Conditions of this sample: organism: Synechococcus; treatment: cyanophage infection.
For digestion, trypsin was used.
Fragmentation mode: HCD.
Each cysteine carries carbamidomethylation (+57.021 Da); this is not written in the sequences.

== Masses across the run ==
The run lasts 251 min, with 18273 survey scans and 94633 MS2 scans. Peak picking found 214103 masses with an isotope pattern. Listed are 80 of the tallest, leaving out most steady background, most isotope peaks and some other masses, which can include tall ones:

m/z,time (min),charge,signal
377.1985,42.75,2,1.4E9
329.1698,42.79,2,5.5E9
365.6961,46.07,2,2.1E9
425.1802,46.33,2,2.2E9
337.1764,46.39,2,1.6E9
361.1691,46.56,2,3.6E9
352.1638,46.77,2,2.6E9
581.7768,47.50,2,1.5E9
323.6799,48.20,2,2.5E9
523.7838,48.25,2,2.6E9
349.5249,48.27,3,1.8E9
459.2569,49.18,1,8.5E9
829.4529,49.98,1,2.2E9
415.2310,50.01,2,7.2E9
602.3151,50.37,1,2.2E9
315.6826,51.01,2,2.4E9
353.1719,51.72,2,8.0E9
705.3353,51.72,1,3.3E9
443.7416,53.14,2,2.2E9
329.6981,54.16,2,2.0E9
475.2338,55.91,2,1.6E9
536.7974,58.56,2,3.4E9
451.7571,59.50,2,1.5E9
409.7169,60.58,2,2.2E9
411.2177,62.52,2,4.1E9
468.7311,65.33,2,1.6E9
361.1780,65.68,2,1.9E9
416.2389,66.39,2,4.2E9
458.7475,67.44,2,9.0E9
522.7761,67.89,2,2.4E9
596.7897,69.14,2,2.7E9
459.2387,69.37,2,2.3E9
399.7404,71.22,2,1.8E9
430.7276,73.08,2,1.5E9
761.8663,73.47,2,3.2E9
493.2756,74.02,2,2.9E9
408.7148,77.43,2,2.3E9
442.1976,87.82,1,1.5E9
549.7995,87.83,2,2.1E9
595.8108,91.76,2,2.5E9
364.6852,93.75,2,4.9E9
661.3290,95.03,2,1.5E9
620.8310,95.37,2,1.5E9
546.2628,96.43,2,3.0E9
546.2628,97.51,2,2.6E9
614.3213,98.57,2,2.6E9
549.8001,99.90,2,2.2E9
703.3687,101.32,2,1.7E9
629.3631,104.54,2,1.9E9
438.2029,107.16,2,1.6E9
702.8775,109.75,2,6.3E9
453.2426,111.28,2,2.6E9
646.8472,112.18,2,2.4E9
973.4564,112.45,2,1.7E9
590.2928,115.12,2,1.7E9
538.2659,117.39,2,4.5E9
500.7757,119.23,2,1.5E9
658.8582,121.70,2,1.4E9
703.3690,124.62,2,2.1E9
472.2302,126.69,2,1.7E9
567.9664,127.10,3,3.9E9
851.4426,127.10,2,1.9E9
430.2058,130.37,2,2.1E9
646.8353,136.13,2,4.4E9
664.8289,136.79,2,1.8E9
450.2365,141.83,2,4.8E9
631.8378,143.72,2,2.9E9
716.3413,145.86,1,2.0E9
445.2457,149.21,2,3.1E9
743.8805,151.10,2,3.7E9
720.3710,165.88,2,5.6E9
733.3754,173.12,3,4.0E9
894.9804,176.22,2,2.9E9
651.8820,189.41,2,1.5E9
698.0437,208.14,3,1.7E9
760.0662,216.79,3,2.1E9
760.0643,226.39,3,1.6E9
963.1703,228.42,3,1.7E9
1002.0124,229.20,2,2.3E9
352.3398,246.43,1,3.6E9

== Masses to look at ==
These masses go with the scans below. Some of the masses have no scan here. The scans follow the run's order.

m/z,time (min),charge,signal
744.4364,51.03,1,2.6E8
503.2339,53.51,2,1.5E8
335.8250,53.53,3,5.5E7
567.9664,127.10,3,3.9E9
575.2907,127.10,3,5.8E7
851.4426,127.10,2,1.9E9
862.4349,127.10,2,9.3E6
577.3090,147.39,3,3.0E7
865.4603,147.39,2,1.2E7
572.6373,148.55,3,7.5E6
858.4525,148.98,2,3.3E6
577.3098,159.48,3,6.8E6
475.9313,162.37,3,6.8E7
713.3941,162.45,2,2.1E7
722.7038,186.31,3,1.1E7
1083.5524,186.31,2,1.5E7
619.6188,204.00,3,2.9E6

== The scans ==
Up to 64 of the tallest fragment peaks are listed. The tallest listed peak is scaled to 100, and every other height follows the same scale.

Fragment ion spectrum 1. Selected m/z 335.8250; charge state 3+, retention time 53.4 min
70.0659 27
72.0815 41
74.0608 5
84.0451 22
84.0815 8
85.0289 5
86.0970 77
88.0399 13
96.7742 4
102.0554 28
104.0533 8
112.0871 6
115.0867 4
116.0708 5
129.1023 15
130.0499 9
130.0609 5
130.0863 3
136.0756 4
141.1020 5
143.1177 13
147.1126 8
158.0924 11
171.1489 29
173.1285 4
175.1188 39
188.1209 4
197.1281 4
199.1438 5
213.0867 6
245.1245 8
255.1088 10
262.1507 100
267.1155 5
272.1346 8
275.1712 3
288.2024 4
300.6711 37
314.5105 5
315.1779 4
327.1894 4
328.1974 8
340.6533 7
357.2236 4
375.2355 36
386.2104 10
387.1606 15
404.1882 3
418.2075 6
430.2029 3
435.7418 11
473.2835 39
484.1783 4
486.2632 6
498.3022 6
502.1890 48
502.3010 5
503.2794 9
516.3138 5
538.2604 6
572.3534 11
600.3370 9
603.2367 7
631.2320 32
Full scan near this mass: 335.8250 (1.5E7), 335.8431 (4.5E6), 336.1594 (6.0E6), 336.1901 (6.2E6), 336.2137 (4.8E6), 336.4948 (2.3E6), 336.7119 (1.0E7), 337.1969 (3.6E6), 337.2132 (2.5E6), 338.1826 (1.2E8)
Rank 1: DRDDELSR
ID confidence: near certain
Ions assigned:
84.0451,immonium E-H2O
86.0970,immonium L/I
88.0399,a1
102.0554,immonium E
112.0871,immonium R-NH3
158.0924,y1-NH3
175.1188,y1
188.1209,y3^2
245.1245,y2-NH3
255.1088,b2-NH3
262.1507,y2
272.1346,b2
357.2236,y3-H2O
375.2355,y3
387.1606,b3
484.1783,b4-H2O
486.2632,y4-H2O
502.1890,b4
603.2367,a5
631.2320,b5

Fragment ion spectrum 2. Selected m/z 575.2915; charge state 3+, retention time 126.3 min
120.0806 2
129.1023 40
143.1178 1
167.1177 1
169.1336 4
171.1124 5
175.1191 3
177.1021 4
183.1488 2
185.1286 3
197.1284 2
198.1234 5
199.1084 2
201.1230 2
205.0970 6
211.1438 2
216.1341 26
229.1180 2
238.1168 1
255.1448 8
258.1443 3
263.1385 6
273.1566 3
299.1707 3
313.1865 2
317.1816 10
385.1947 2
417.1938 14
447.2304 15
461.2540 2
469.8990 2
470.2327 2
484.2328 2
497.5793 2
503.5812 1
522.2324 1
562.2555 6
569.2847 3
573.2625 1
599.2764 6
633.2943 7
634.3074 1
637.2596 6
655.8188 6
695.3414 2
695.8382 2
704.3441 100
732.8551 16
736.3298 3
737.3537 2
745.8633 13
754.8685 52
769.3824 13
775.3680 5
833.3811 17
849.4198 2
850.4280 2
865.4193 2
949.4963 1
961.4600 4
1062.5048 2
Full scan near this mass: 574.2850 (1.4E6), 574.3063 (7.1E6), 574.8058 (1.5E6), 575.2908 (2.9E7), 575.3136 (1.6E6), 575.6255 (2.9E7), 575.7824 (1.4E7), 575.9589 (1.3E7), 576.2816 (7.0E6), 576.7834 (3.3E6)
Rank 1: SKTPLTEAVAAADSQGR plus a sodium ion in place of a proton (+21.982 Da), site not determined
ID confidence: very likely
Ions assigned:
143.1178,internal AV-CO
171.1124,internal AV
175.1191,y1
183.1488,internal PL-CO
198.1234,b2-H2O
199.1084,b2-NH3
211.1438,internal PL
216.1341,b2
299.1707,b3-H2O
313.1865,internal AVAA
317.1816,b3
447.2304,y4
469.8990,y14^3
470.2327,y14^3 isotope
503.5812,y15^3
562.2555,y5
569.2847,precursor-H2O^3
599.2764,y12^2
633.2943,y6
655.8188,y13^2
695.3414,y14-H2O^2
695.8382,y14-NH3^2
745.8633,y15-H2O^2
754.8685,y15^2
775.3680,y8
850.4280,b8
949.4963,b9

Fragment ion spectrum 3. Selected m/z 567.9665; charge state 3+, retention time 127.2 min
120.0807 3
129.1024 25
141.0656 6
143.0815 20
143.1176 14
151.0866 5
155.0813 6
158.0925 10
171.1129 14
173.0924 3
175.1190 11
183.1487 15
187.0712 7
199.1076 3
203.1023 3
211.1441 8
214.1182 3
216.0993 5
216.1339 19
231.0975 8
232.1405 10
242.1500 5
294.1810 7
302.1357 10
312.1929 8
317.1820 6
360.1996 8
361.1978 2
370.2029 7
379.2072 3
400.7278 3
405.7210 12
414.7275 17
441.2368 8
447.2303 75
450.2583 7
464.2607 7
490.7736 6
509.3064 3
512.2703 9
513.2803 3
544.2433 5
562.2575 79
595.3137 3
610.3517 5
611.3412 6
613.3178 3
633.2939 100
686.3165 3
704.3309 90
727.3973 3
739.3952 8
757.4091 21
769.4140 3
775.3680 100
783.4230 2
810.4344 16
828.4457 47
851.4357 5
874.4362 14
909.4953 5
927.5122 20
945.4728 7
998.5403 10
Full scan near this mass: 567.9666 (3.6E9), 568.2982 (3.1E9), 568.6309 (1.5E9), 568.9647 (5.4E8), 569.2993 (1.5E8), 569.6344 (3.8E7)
Compared with scan 2, the neutral mass is about 21.98 Da lighter. Recurring here: scan 2's b2, b3, y1, y4, y5, y6 and y8. Shifted by that mass: scan 2's b8 to 828.4457, b9 to 927.5122.
Rank 1: SKTPLTEAVAAADSQGR
ID confidence: near certain
Ions assigned:
143.0815,internal AA
143.1176,internal AV-CO
158.0925,y1-NH3
171.1129,internal AV
175.1190,y1
183.1487,internal PL-CO
187.0712,internal AD
199.1076,b2-NH3
203.1023,internal TE-CO
211.1441,internal PL
214.1182,internal AAA
216.0993,internal SQ
216.1339,b2
231.0975,internal TE
232.1405,y2
242.1500,internal AVA
294.1810,internal TPL-H2O
302.1357,internal TEA
312.1929,internal TPL
317.1820,b3
360.1996,y3
370.2029,b7-H2O^2
379.2072,b7^2
405.7210,b8-H2O^2
414.7275,b8^2
441.2368,internal PLTE
447.2303,y4
464.2607,b9^2
490.7736,b10-H2O^2
509.3064,b5-H2O
512.2703,internal PLTEA
544.2433,y5-H2O
562.2575,y5
610.3517,b6-H2O
611.3412,b6-NH3
633.2939,y6
686.3165,y7-H2O
704.3309,y7
739.3952,b7-H2O
757.4091,b7
775.3680,y8
810.4344,b8-H2O
828.4457,b8
851.4357,precursor^2
874.4362,y9
909.4953,b9-H2O
927.5122,b9
945.4728,y10

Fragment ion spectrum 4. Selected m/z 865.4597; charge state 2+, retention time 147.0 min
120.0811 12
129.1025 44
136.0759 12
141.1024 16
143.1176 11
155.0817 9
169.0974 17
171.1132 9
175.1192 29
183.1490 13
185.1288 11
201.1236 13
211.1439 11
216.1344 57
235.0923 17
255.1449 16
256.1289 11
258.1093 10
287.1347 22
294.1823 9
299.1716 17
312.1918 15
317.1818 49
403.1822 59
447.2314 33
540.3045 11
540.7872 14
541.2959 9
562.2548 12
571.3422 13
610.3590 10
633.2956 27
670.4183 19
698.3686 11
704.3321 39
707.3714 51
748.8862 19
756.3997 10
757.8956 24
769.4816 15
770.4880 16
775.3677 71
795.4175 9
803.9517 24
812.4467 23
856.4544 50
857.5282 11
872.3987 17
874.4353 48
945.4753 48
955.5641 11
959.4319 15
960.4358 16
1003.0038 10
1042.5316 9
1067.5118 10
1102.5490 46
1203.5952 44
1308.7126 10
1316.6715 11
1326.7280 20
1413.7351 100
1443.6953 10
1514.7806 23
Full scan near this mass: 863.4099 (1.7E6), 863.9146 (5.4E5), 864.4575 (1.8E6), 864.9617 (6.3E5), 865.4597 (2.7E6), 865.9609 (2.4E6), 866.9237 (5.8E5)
Rank 1: unassigned

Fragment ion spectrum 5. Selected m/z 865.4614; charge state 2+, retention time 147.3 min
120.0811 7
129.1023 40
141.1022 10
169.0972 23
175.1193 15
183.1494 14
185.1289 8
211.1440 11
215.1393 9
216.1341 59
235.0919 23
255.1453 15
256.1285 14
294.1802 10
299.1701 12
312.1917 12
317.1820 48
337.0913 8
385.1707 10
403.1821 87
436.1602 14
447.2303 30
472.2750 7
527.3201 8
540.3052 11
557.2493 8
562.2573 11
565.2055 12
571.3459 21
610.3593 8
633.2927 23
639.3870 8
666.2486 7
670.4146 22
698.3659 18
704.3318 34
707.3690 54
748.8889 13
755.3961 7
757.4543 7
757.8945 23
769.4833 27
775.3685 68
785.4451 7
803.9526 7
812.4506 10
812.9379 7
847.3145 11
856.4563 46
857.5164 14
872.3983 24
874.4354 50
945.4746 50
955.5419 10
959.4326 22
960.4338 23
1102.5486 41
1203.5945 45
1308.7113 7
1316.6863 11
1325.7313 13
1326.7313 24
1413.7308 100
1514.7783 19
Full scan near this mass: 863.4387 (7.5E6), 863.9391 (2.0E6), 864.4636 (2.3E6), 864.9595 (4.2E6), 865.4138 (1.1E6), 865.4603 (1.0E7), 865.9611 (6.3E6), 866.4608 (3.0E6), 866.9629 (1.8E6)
Rank 1: not identified

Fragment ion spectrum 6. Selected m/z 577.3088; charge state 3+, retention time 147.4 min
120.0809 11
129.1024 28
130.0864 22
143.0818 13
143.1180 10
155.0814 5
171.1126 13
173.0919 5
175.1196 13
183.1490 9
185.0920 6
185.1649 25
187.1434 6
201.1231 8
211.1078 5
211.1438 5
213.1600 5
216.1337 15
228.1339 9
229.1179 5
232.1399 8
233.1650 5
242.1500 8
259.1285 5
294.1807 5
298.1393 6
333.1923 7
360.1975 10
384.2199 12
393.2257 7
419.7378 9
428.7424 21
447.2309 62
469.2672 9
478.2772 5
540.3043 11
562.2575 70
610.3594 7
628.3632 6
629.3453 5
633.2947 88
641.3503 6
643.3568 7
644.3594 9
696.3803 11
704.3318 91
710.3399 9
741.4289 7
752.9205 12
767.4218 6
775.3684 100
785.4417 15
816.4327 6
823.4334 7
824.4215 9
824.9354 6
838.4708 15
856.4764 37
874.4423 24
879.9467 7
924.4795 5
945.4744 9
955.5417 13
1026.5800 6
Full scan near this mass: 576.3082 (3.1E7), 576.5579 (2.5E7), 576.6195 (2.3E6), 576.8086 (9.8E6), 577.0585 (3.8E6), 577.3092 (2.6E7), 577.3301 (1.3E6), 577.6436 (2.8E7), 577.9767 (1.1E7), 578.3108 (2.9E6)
Rank 1: SK(+14.02)TPLTE(+14.02)AVAAADSQGR
ID confidence: toss-up
Ions assigned:
143.0818,internal AA
143.1180,internal AV-CO
171.1126,internal AV
175.1196,y1
183.1490,internal PL-CO
211.1438,internal PL
232.1399,y2
242.1500,internal AVA
360.1975,y3
384.2199,b7-H2O^2
393.2257,b7^2
419.7378,b8-H2O^2
428.7424,b8^2
447.2309,y4
469.2672,b9-H2O^2
478.2772,b9^2
540.3043,b11-H2O^2
562.2575,y5
633.2947,y6
704.3318,y7
767.4218,b7-H2O
775.3684,y8
785.4417,b7
838.4708,b8-H2O
856.4764,b8
874.4423,y9
945.4744,y10
955.5417,b9
1026.5800,b10

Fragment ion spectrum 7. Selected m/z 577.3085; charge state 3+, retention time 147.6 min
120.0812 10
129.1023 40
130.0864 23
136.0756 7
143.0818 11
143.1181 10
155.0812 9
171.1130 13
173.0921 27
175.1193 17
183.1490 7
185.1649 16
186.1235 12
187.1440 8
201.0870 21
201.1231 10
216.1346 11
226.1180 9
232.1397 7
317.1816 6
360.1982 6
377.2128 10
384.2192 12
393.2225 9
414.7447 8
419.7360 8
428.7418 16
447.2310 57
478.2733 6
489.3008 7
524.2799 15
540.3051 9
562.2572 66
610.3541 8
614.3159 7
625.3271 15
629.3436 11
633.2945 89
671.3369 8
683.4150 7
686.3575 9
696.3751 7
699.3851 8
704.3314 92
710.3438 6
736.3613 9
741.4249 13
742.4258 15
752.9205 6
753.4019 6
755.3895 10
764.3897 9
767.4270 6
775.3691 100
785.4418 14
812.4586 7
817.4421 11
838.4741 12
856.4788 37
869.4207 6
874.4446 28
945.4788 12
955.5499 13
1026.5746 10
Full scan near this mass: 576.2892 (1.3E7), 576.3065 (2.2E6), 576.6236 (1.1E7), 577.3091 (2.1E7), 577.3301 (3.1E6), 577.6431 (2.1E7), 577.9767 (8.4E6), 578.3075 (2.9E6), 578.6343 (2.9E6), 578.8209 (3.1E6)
Rank 1: unidentified

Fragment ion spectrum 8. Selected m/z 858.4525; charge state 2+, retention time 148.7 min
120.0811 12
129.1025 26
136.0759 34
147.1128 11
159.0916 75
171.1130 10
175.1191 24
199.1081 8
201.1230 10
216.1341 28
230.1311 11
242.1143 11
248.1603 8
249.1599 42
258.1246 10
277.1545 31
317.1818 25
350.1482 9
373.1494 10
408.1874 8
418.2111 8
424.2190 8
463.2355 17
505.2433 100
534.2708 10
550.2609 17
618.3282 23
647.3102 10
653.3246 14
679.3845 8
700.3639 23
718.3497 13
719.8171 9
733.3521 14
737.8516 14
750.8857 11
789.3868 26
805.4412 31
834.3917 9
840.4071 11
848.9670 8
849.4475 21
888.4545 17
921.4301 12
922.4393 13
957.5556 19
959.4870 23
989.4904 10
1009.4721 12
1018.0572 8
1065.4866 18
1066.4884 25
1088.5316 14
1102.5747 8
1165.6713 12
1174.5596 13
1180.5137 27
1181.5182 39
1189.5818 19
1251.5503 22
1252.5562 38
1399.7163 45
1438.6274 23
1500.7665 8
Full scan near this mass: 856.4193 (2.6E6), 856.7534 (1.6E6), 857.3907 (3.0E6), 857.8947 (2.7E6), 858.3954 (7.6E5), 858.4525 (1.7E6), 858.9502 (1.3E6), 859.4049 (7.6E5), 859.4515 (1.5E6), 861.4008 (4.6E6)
Rank 1: no reliable match

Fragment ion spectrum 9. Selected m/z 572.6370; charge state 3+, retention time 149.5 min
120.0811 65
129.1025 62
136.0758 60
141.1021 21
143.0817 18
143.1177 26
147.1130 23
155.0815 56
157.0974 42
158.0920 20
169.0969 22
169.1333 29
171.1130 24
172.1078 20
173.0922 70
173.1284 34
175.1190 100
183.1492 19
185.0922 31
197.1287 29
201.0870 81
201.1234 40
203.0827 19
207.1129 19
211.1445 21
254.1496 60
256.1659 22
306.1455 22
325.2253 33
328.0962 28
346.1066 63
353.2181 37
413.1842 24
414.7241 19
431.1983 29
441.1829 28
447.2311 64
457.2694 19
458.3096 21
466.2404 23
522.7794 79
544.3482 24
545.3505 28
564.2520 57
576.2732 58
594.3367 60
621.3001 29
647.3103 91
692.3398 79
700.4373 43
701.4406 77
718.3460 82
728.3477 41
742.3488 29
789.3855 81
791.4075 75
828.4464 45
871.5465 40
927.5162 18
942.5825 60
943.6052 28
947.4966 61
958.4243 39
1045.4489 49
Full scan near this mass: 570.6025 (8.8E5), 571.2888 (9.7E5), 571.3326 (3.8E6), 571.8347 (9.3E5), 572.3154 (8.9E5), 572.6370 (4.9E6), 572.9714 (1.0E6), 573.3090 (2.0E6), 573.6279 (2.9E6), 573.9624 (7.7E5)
Rank 1: none found

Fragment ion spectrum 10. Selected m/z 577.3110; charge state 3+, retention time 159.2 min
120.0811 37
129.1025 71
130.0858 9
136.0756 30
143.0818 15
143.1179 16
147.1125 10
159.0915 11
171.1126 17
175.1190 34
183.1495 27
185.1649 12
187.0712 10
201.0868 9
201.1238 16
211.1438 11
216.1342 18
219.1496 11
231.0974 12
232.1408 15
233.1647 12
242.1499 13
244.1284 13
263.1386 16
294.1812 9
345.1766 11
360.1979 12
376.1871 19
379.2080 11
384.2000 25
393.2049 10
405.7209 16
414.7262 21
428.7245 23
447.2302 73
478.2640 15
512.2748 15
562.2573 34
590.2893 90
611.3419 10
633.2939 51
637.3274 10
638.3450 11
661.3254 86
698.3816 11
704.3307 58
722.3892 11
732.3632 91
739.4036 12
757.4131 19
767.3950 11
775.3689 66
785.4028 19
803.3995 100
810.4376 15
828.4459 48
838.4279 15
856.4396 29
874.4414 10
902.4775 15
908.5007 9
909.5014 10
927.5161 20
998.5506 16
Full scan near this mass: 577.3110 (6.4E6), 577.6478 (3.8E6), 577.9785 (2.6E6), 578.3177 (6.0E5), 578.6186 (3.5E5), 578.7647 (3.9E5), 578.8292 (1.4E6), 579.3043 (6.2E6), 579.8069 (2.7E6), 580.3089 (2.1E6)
Rank 1: no reliable match

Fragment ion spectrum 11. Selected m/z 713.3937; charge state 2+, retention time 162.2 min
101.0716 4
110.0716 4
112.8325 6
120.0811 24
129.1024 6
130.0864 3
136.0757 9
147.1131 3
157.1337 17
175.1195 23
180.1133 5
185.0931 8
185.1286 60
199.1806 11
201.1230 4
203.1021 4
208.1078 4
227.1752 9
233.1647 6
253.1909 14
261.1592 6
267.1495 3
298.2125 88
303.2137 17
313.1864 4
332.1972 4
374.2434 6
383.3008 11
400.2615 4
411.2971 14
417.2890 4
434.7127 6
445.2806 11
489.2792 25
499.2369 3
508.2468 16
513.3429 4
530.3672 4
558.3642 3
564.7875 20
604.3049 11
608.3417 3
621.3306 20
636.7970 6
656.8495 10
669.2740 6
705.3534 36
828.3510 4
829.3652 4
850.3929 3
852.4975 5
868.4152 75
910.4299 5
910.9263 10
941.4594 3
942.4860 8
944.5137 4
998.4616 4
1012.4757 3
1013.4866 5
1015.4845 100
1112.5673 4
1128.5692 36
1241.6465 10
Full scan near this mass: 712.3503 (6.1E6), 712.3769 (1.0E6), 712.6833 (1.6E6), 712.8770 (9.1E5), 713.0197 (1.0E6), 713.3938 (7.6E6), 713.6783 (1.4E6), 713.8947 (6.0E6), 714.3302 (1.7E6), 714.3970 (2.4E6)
Rank 1: IALLFYTDGEKR
ID confidence: near certain
Ions assigned:
120.0811,immonium F
136.0757,immonium Y
157.1337,a2
175.1195,y1
185.1286,b2
199.1806,internal LL-CO
227.1752,internal LL
233.1647,internal LF-CO
261.1592,internal LF
298.2125,b3
303.2137,y2
374.2434,internal LLF
383.3008,a4
411.2971,b4
434.7127,y7^2
445.2806,internal ALLF
489.2792,y4
499.2369,y8-H2O^2
508.2468,y8^2
530.3672,a5
558.3642,b5
564.7875,y9^2
604.3049,y5
621.3306,y10^2
656.8495,y11^2
705.3534,y6
868.4152,y7
998.4616,y8-NH3
1015.4845,y8
1128.5692,y9
1241.6465,y10

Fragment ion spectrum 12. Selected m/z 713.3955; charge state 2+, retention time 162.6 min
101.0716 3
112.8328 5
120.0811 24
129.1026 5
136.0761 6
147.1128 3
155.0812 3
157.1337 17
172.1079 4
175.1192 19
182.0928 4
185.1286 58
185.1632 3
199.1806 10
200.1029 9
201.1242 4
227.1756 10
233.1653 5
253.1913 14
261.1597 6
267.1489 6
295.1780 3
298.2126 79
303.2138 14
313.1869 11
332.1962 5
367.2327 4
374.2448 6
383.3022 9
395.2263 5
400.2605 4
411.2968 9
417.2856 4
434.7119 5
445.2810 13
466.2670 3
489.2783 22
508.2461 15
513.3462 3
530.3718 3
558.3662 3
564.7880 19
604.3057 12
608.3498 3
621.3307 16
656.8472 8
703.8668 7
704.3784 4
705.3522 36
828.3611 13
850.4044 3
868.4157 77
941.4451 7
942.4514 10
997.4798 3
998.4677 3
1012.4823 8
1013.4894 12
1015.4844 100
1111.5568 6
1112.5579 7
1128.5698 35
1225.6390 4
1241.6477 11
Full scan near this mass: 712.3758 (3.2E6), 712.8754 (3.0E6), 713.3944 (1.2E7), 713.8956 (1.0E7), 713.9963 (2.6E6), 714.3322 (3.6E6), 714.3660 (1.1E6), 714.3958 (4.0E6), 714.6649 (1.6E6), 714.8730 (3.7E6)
The same precursor as scan 11 and at about the same time. Recurring here: that scan's y7^2, y8, y8^2, y9, y9^2, y10, y10^2 and y11^2.
Rank 1: IALLFYTDGEKR
ID confidence: near certain
Ions assigned:
120.0811,immonium F
136.0761,immonium Y
157.1337,a2
175.1192,y1
185.1286,b2
199.1806,internal LL-CO
227.1756,internal LL
233.1653,internal LF-CO
261.1597,internal LF
298.2126,b3
303.2138,y2
374.2448,internal LLF
383.3022,a4
411.2968,b4
434.7119,y7^2
445.2810,internal ALLF
489.2783,y4
508.2461,y8^2
530.3718,a5
558.3662,b5
564.7880,y9^2
604.3057,y5
621.3307,y10^2
656.8472,y11^2
705.3522,y6
850.4044,y7-H2O
868.4157,y7
997.4798,y8-H2O
998.4677,y8-NH3
1015.4844,y8
1128.5698,y9
1241.6477,y10

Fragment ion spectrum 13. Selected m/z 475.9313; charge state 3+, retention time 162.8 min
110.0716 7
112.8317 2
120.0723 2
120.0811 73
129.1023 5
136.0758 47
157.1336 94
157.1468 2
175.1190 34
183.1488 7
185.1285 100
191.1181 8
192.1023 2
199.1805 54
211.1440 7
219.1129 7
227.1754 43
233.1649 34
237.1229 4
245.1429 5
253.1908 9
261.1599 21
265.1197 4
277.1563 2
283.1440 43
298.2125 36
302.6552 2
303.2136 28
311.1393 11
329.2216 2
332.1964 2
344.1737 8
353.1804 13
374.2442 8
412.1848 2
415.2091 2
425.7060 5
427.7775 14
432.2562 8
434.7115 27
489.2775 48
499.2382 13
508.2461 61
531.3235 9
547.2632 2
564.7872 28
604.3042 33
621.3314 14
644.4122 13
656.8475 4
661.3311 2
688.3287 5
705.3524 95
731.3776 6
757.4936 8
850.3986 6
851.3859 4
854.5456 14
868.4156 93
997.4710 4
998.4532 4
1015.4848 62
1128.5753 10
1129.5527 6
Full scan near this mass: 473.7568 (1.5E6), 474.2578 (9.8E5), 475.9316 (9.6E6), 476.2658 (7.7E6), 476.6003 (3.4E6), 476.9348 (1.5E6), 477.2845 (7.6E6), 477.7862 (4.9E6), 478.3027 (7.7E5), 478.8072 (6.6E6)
The same neutral mass as scan 11, in a different charge state. Recurring here: that scan's y7, y7^2, y8, y8^2, y9, y9^2, y10^2 and y11^2.
Rank 1: IALLFYTDGEKR
ID confidence: near certain
Ions assigned:
120.0811,immonium F
136.0758,immonium Y
157.1336,a2
175.1190,y1
185.1285,b2
199.1805,internal LL-CO
227.1754,internal LL
233.1649,internal LF-CO
237.1229,internal YT-CO
245.1429,y4^2
261.1599,internal LF
265.1197,internal YT
283.1440,internal FY-CO
298.2125,b3
302.6552,y5^2
303.2136,y2
311.1393,internal FY
344.1737,y6-H2O^2
353.1804,y6^2
374.2442,internal LLF
412.1848,internal FYT
425.7060,y7-H2O^2
432.2562,y3
434.7115,y7^2
489.2775,y4
499.2382,y8-H2O^2
508.2461,y8^2
564.7872,y9^2
604.3042,y5
621.3314,y10^2
656.8475,y11^2
688.3287,y6-NH3
705.3524,y6
850.3986,y7-H2O
851.3859,y7-NH3
868.4156,y7
997.4710,y8-H2O
998.4532,y8-NH3
1015.4848,y8
1128.5753,y9

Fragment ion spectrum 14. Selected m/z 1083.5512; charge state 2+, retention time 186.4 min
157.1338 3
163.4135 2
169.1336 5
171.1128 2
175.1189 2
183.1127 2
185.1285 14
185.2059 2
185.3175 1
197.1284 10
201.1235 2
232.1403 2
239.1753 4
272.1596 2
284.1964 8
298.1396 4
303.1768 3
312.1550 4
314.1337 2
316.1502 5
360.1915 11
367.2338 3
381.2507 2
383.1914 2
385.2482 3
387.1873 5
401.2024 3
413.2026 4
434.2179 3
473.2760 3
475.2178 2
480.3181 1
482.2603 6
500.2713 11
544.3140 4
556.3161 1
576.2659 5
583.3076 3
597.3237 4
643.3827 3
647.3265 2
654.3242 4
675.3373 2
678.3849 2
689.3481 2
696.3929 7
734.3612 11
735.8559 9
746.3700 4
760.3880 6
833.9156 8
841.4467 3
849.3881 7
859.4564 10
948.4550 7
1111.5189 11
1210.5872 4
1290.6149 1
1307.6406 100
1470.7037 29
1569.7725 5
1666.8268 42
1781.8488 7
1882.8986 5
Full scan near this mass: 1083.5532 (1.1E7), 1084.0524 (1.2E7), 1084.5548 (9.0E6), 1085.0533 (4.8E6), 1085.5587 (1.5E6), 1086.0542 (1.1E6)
Rank 1: IAVTDPVYPVYVDSNVMAGR
ID confidence: near certain
Ions assigned:
157.1338,a2
169.1336,internal PV-CO
171.1128,internal AV
175.1189,y1
183.1127,internal VT-H2O
185.1285,b2
197.1284,internal PV
201.1235,internal VT
232.1403,y2
272.1596,internal AVT
284.1964,b3
298.1396,internal VTD-H2O
303.1768,y3
312.1550,internal DPV
314.1337,internal TDP
316.1502,internal VTD
360.1915,internal PVY
367.2338,b4-H2O
385.2482,b4
387.1873,internal AVTD
413.2026,internal VTDP
434.2179,y4
475.2178,internal DPVY
482.2603,b5-H2O
500.2713,b5
556.3161,internal PVYPV
597.3237,b6
647.3265,y6
654.3242,y12^2
678.3849,b7-H2O
696.3929,b7
734.3612,y7
735.8559,y13^2
833.9156,y15^2
841.4467,b8-H2O
849.3881,y8
859.4564,b8
948.4550,y9
1111.5189,y10
1210.5872,y11
1290.6149,y12-NH3
1307.6406,y12
1470.7037,y13
1569.7725,y14
1666.8268,y15
1781.8488,y16
1882.8986,y17

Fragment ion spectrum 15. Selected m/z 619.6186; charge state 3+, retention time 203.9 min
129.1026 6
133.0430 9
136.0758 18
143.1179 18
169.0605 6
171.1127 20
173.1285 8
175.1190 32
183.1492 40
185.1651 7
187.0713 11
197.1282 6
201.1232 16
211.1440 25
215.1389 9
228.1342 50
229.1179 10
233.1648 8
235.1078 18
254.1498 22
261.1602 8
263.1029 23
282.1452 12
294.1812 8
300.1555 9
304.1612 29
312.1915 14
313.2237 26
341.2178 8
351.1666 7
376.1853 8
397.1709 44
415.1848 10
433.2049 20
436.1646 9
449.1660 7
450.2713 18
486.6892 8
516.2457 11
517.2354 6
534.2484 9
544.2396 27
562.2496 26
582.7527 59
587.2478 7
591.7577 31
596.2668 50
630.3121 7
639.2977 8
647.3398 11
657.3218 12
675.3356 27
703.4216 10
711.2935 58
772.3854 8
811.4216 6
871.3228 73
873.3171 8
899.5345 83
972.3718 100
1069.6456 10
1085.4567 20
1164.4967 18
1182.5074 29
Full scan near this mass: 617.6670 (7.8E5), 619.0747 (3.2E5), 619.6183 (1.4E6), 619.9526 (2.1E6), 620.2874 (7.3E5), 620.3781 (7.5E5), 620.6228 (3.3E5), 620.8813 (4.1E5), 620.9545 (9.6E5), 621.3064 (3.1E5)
Rank 1: EGIDFLPLTCDYEER
ID confidence: near certain
Ions assigned:
133.0430,immonium C(cam)
136.0758,immonium Y
143.1179,internal GI-CO
169.0605,b2-H2O
171.1127,internal GI
175.1190,y1
183.1492,internal LP-CO
187.0713,b2
197.1282,internal LT-H2O
201.1232,internal ID-CO
211.1440,internal LP
215.1389,internal LT
229.1179,internal ID
233.1648,internal FL-CO
235.1078,internal DF-CO
261.1602,internal FL
263.1029,internal DF
282.1452,b3-H2O
294.1812,internal PLT-H2O
300.1555,b3
304.1612,y2
312.1915,internal PLT
376.1853,internal IDF
397.1709,b4-H2O
415.1848,b4
433.2049,y3
436.1646,y6^2
486.6892,y7^2
544.2396,b5-H2O
562.2496,b5
582.7527,y9-H2O^2
587.2478,internal PLTCD
591.7577,y9^2
596.2668,y4
639.2977,y10-H2O^2
647.3398,a6
657.3218,b6-H2O
675.3356,b6
711.2935,y5
772.3854,b7
871.3228,y6
972.3718,y7
1085.4567,y8
1164.4967,y9-H2O
1182.5074,y9

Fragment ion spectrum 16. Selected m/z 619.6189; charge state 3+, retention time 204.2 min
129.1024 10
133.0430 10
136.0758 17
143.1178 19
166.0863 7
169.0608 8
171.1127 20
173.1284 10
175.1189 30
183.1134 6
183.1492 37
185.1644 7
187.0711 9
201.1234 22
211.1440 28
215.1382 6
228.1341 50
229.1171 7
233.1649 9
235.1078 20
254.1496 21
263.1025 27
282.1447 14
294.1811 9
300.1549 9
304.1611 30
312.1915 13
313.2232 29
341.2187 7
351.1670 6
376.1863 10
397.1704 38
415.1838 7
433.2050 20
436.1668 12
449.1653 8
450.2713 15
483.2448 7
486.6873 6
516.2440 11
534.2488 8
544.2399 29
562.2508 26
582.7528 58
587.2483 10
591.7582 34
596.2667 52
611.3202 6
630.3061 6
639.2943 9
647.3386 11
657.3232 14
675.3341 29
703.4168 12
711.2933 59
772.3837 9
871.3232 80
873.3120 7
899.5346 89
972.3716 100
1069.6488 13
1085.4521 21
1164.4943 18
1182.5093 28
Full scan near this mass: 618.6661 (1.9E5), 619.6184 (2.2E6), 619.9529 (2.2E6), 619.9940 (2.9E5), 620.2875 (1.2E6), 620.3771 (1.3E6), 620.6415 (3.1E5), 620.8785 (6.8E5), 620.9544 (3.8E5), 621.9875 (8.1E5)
The same precursor as scan 15 and at about the same time. Shared peaks include that scan's y5, y6, y6^2, y7, y7^2, y8, y9 and y9^2.
Rank 1: EGIDFLPLTCDYEER
ID confidence: near certain
Ions assigned:
133.0430,immonium C(cam)
136.0758,immonium Y
143.1178,internal GI-CO
169.0608,b2-H2O
171.1127,internal GI
175.1189,y1
183.1492,internal LP-CO
187.0711,b2
201.1234,internal ID-CO
211.1440,internal LP
215.1382,internal LT
229.1171,internal ID
235.1078,internal DF-CO
263.1025,internal DF
282.1447,b3-H2O
294.1811,internal PLT-H2O
300.1549,b3
304.1611,y2
312.1915,internal PLT
376.1863,internal IDF
397.1704,b4-H2O
415.1838,b4
433.2050,y3
436.1668,y6^2
486.6873,y7^2
544.2399,b5-H2O
562.2508,b5
582.7528,y9-H2O^2
587.2483,internal PLTCD
591.7582,y9^2
596.2667,y4
639.2943,y10-H2O^2
647.3386,a6
657.3232,b6-H2O
675.3341,b6
711.2933,y5
772.3837,b7
871.3232,y6
972.3716,y7
1085.4521,y8
1164.4943,y9-H2O
1182.5093,y9

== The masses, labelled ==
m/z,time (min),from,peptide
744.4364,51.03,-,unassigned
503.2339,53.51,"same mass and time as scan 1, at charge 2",DRDDELSR
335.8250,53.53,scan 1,DRDDELSR
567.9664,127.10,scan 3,SKTPLTEAVAAADSQGR
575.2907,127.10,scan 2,"SKTPLTEAVAAADSQGR and a sodium ion in place of a proton (+21.982 Da), position not fixed by the fragments"
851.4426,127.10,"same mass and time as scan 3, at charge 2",SKTPLTEAVAAADSQGR
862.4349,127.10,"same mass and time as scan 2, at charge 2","SKTPLTEAVAAADSQGR, carrying a sodium ion in place of a proton (+21.982 Da) at an undetermined site"
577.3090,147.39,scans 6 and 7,SK(+14.02)TPLTE(+14.02)AVAAADSQGR (only a guess)
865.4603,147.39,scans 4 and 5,unassigned
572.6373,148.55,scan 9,unassigned
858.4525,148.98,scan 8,unassigned
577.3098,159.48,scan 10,unassigned
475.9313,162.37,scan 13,IALLFYTDGEKR
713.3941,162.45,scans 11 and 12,IALLFYTDGEKR
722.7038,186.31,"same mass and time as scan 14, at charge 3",IAVTDPVYPVYVDSNVMAGR
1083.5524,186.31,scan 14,IAVTDPVYPVYVDSNVMAGR
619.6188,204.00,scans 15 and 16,EGIDFLPLTCDYEER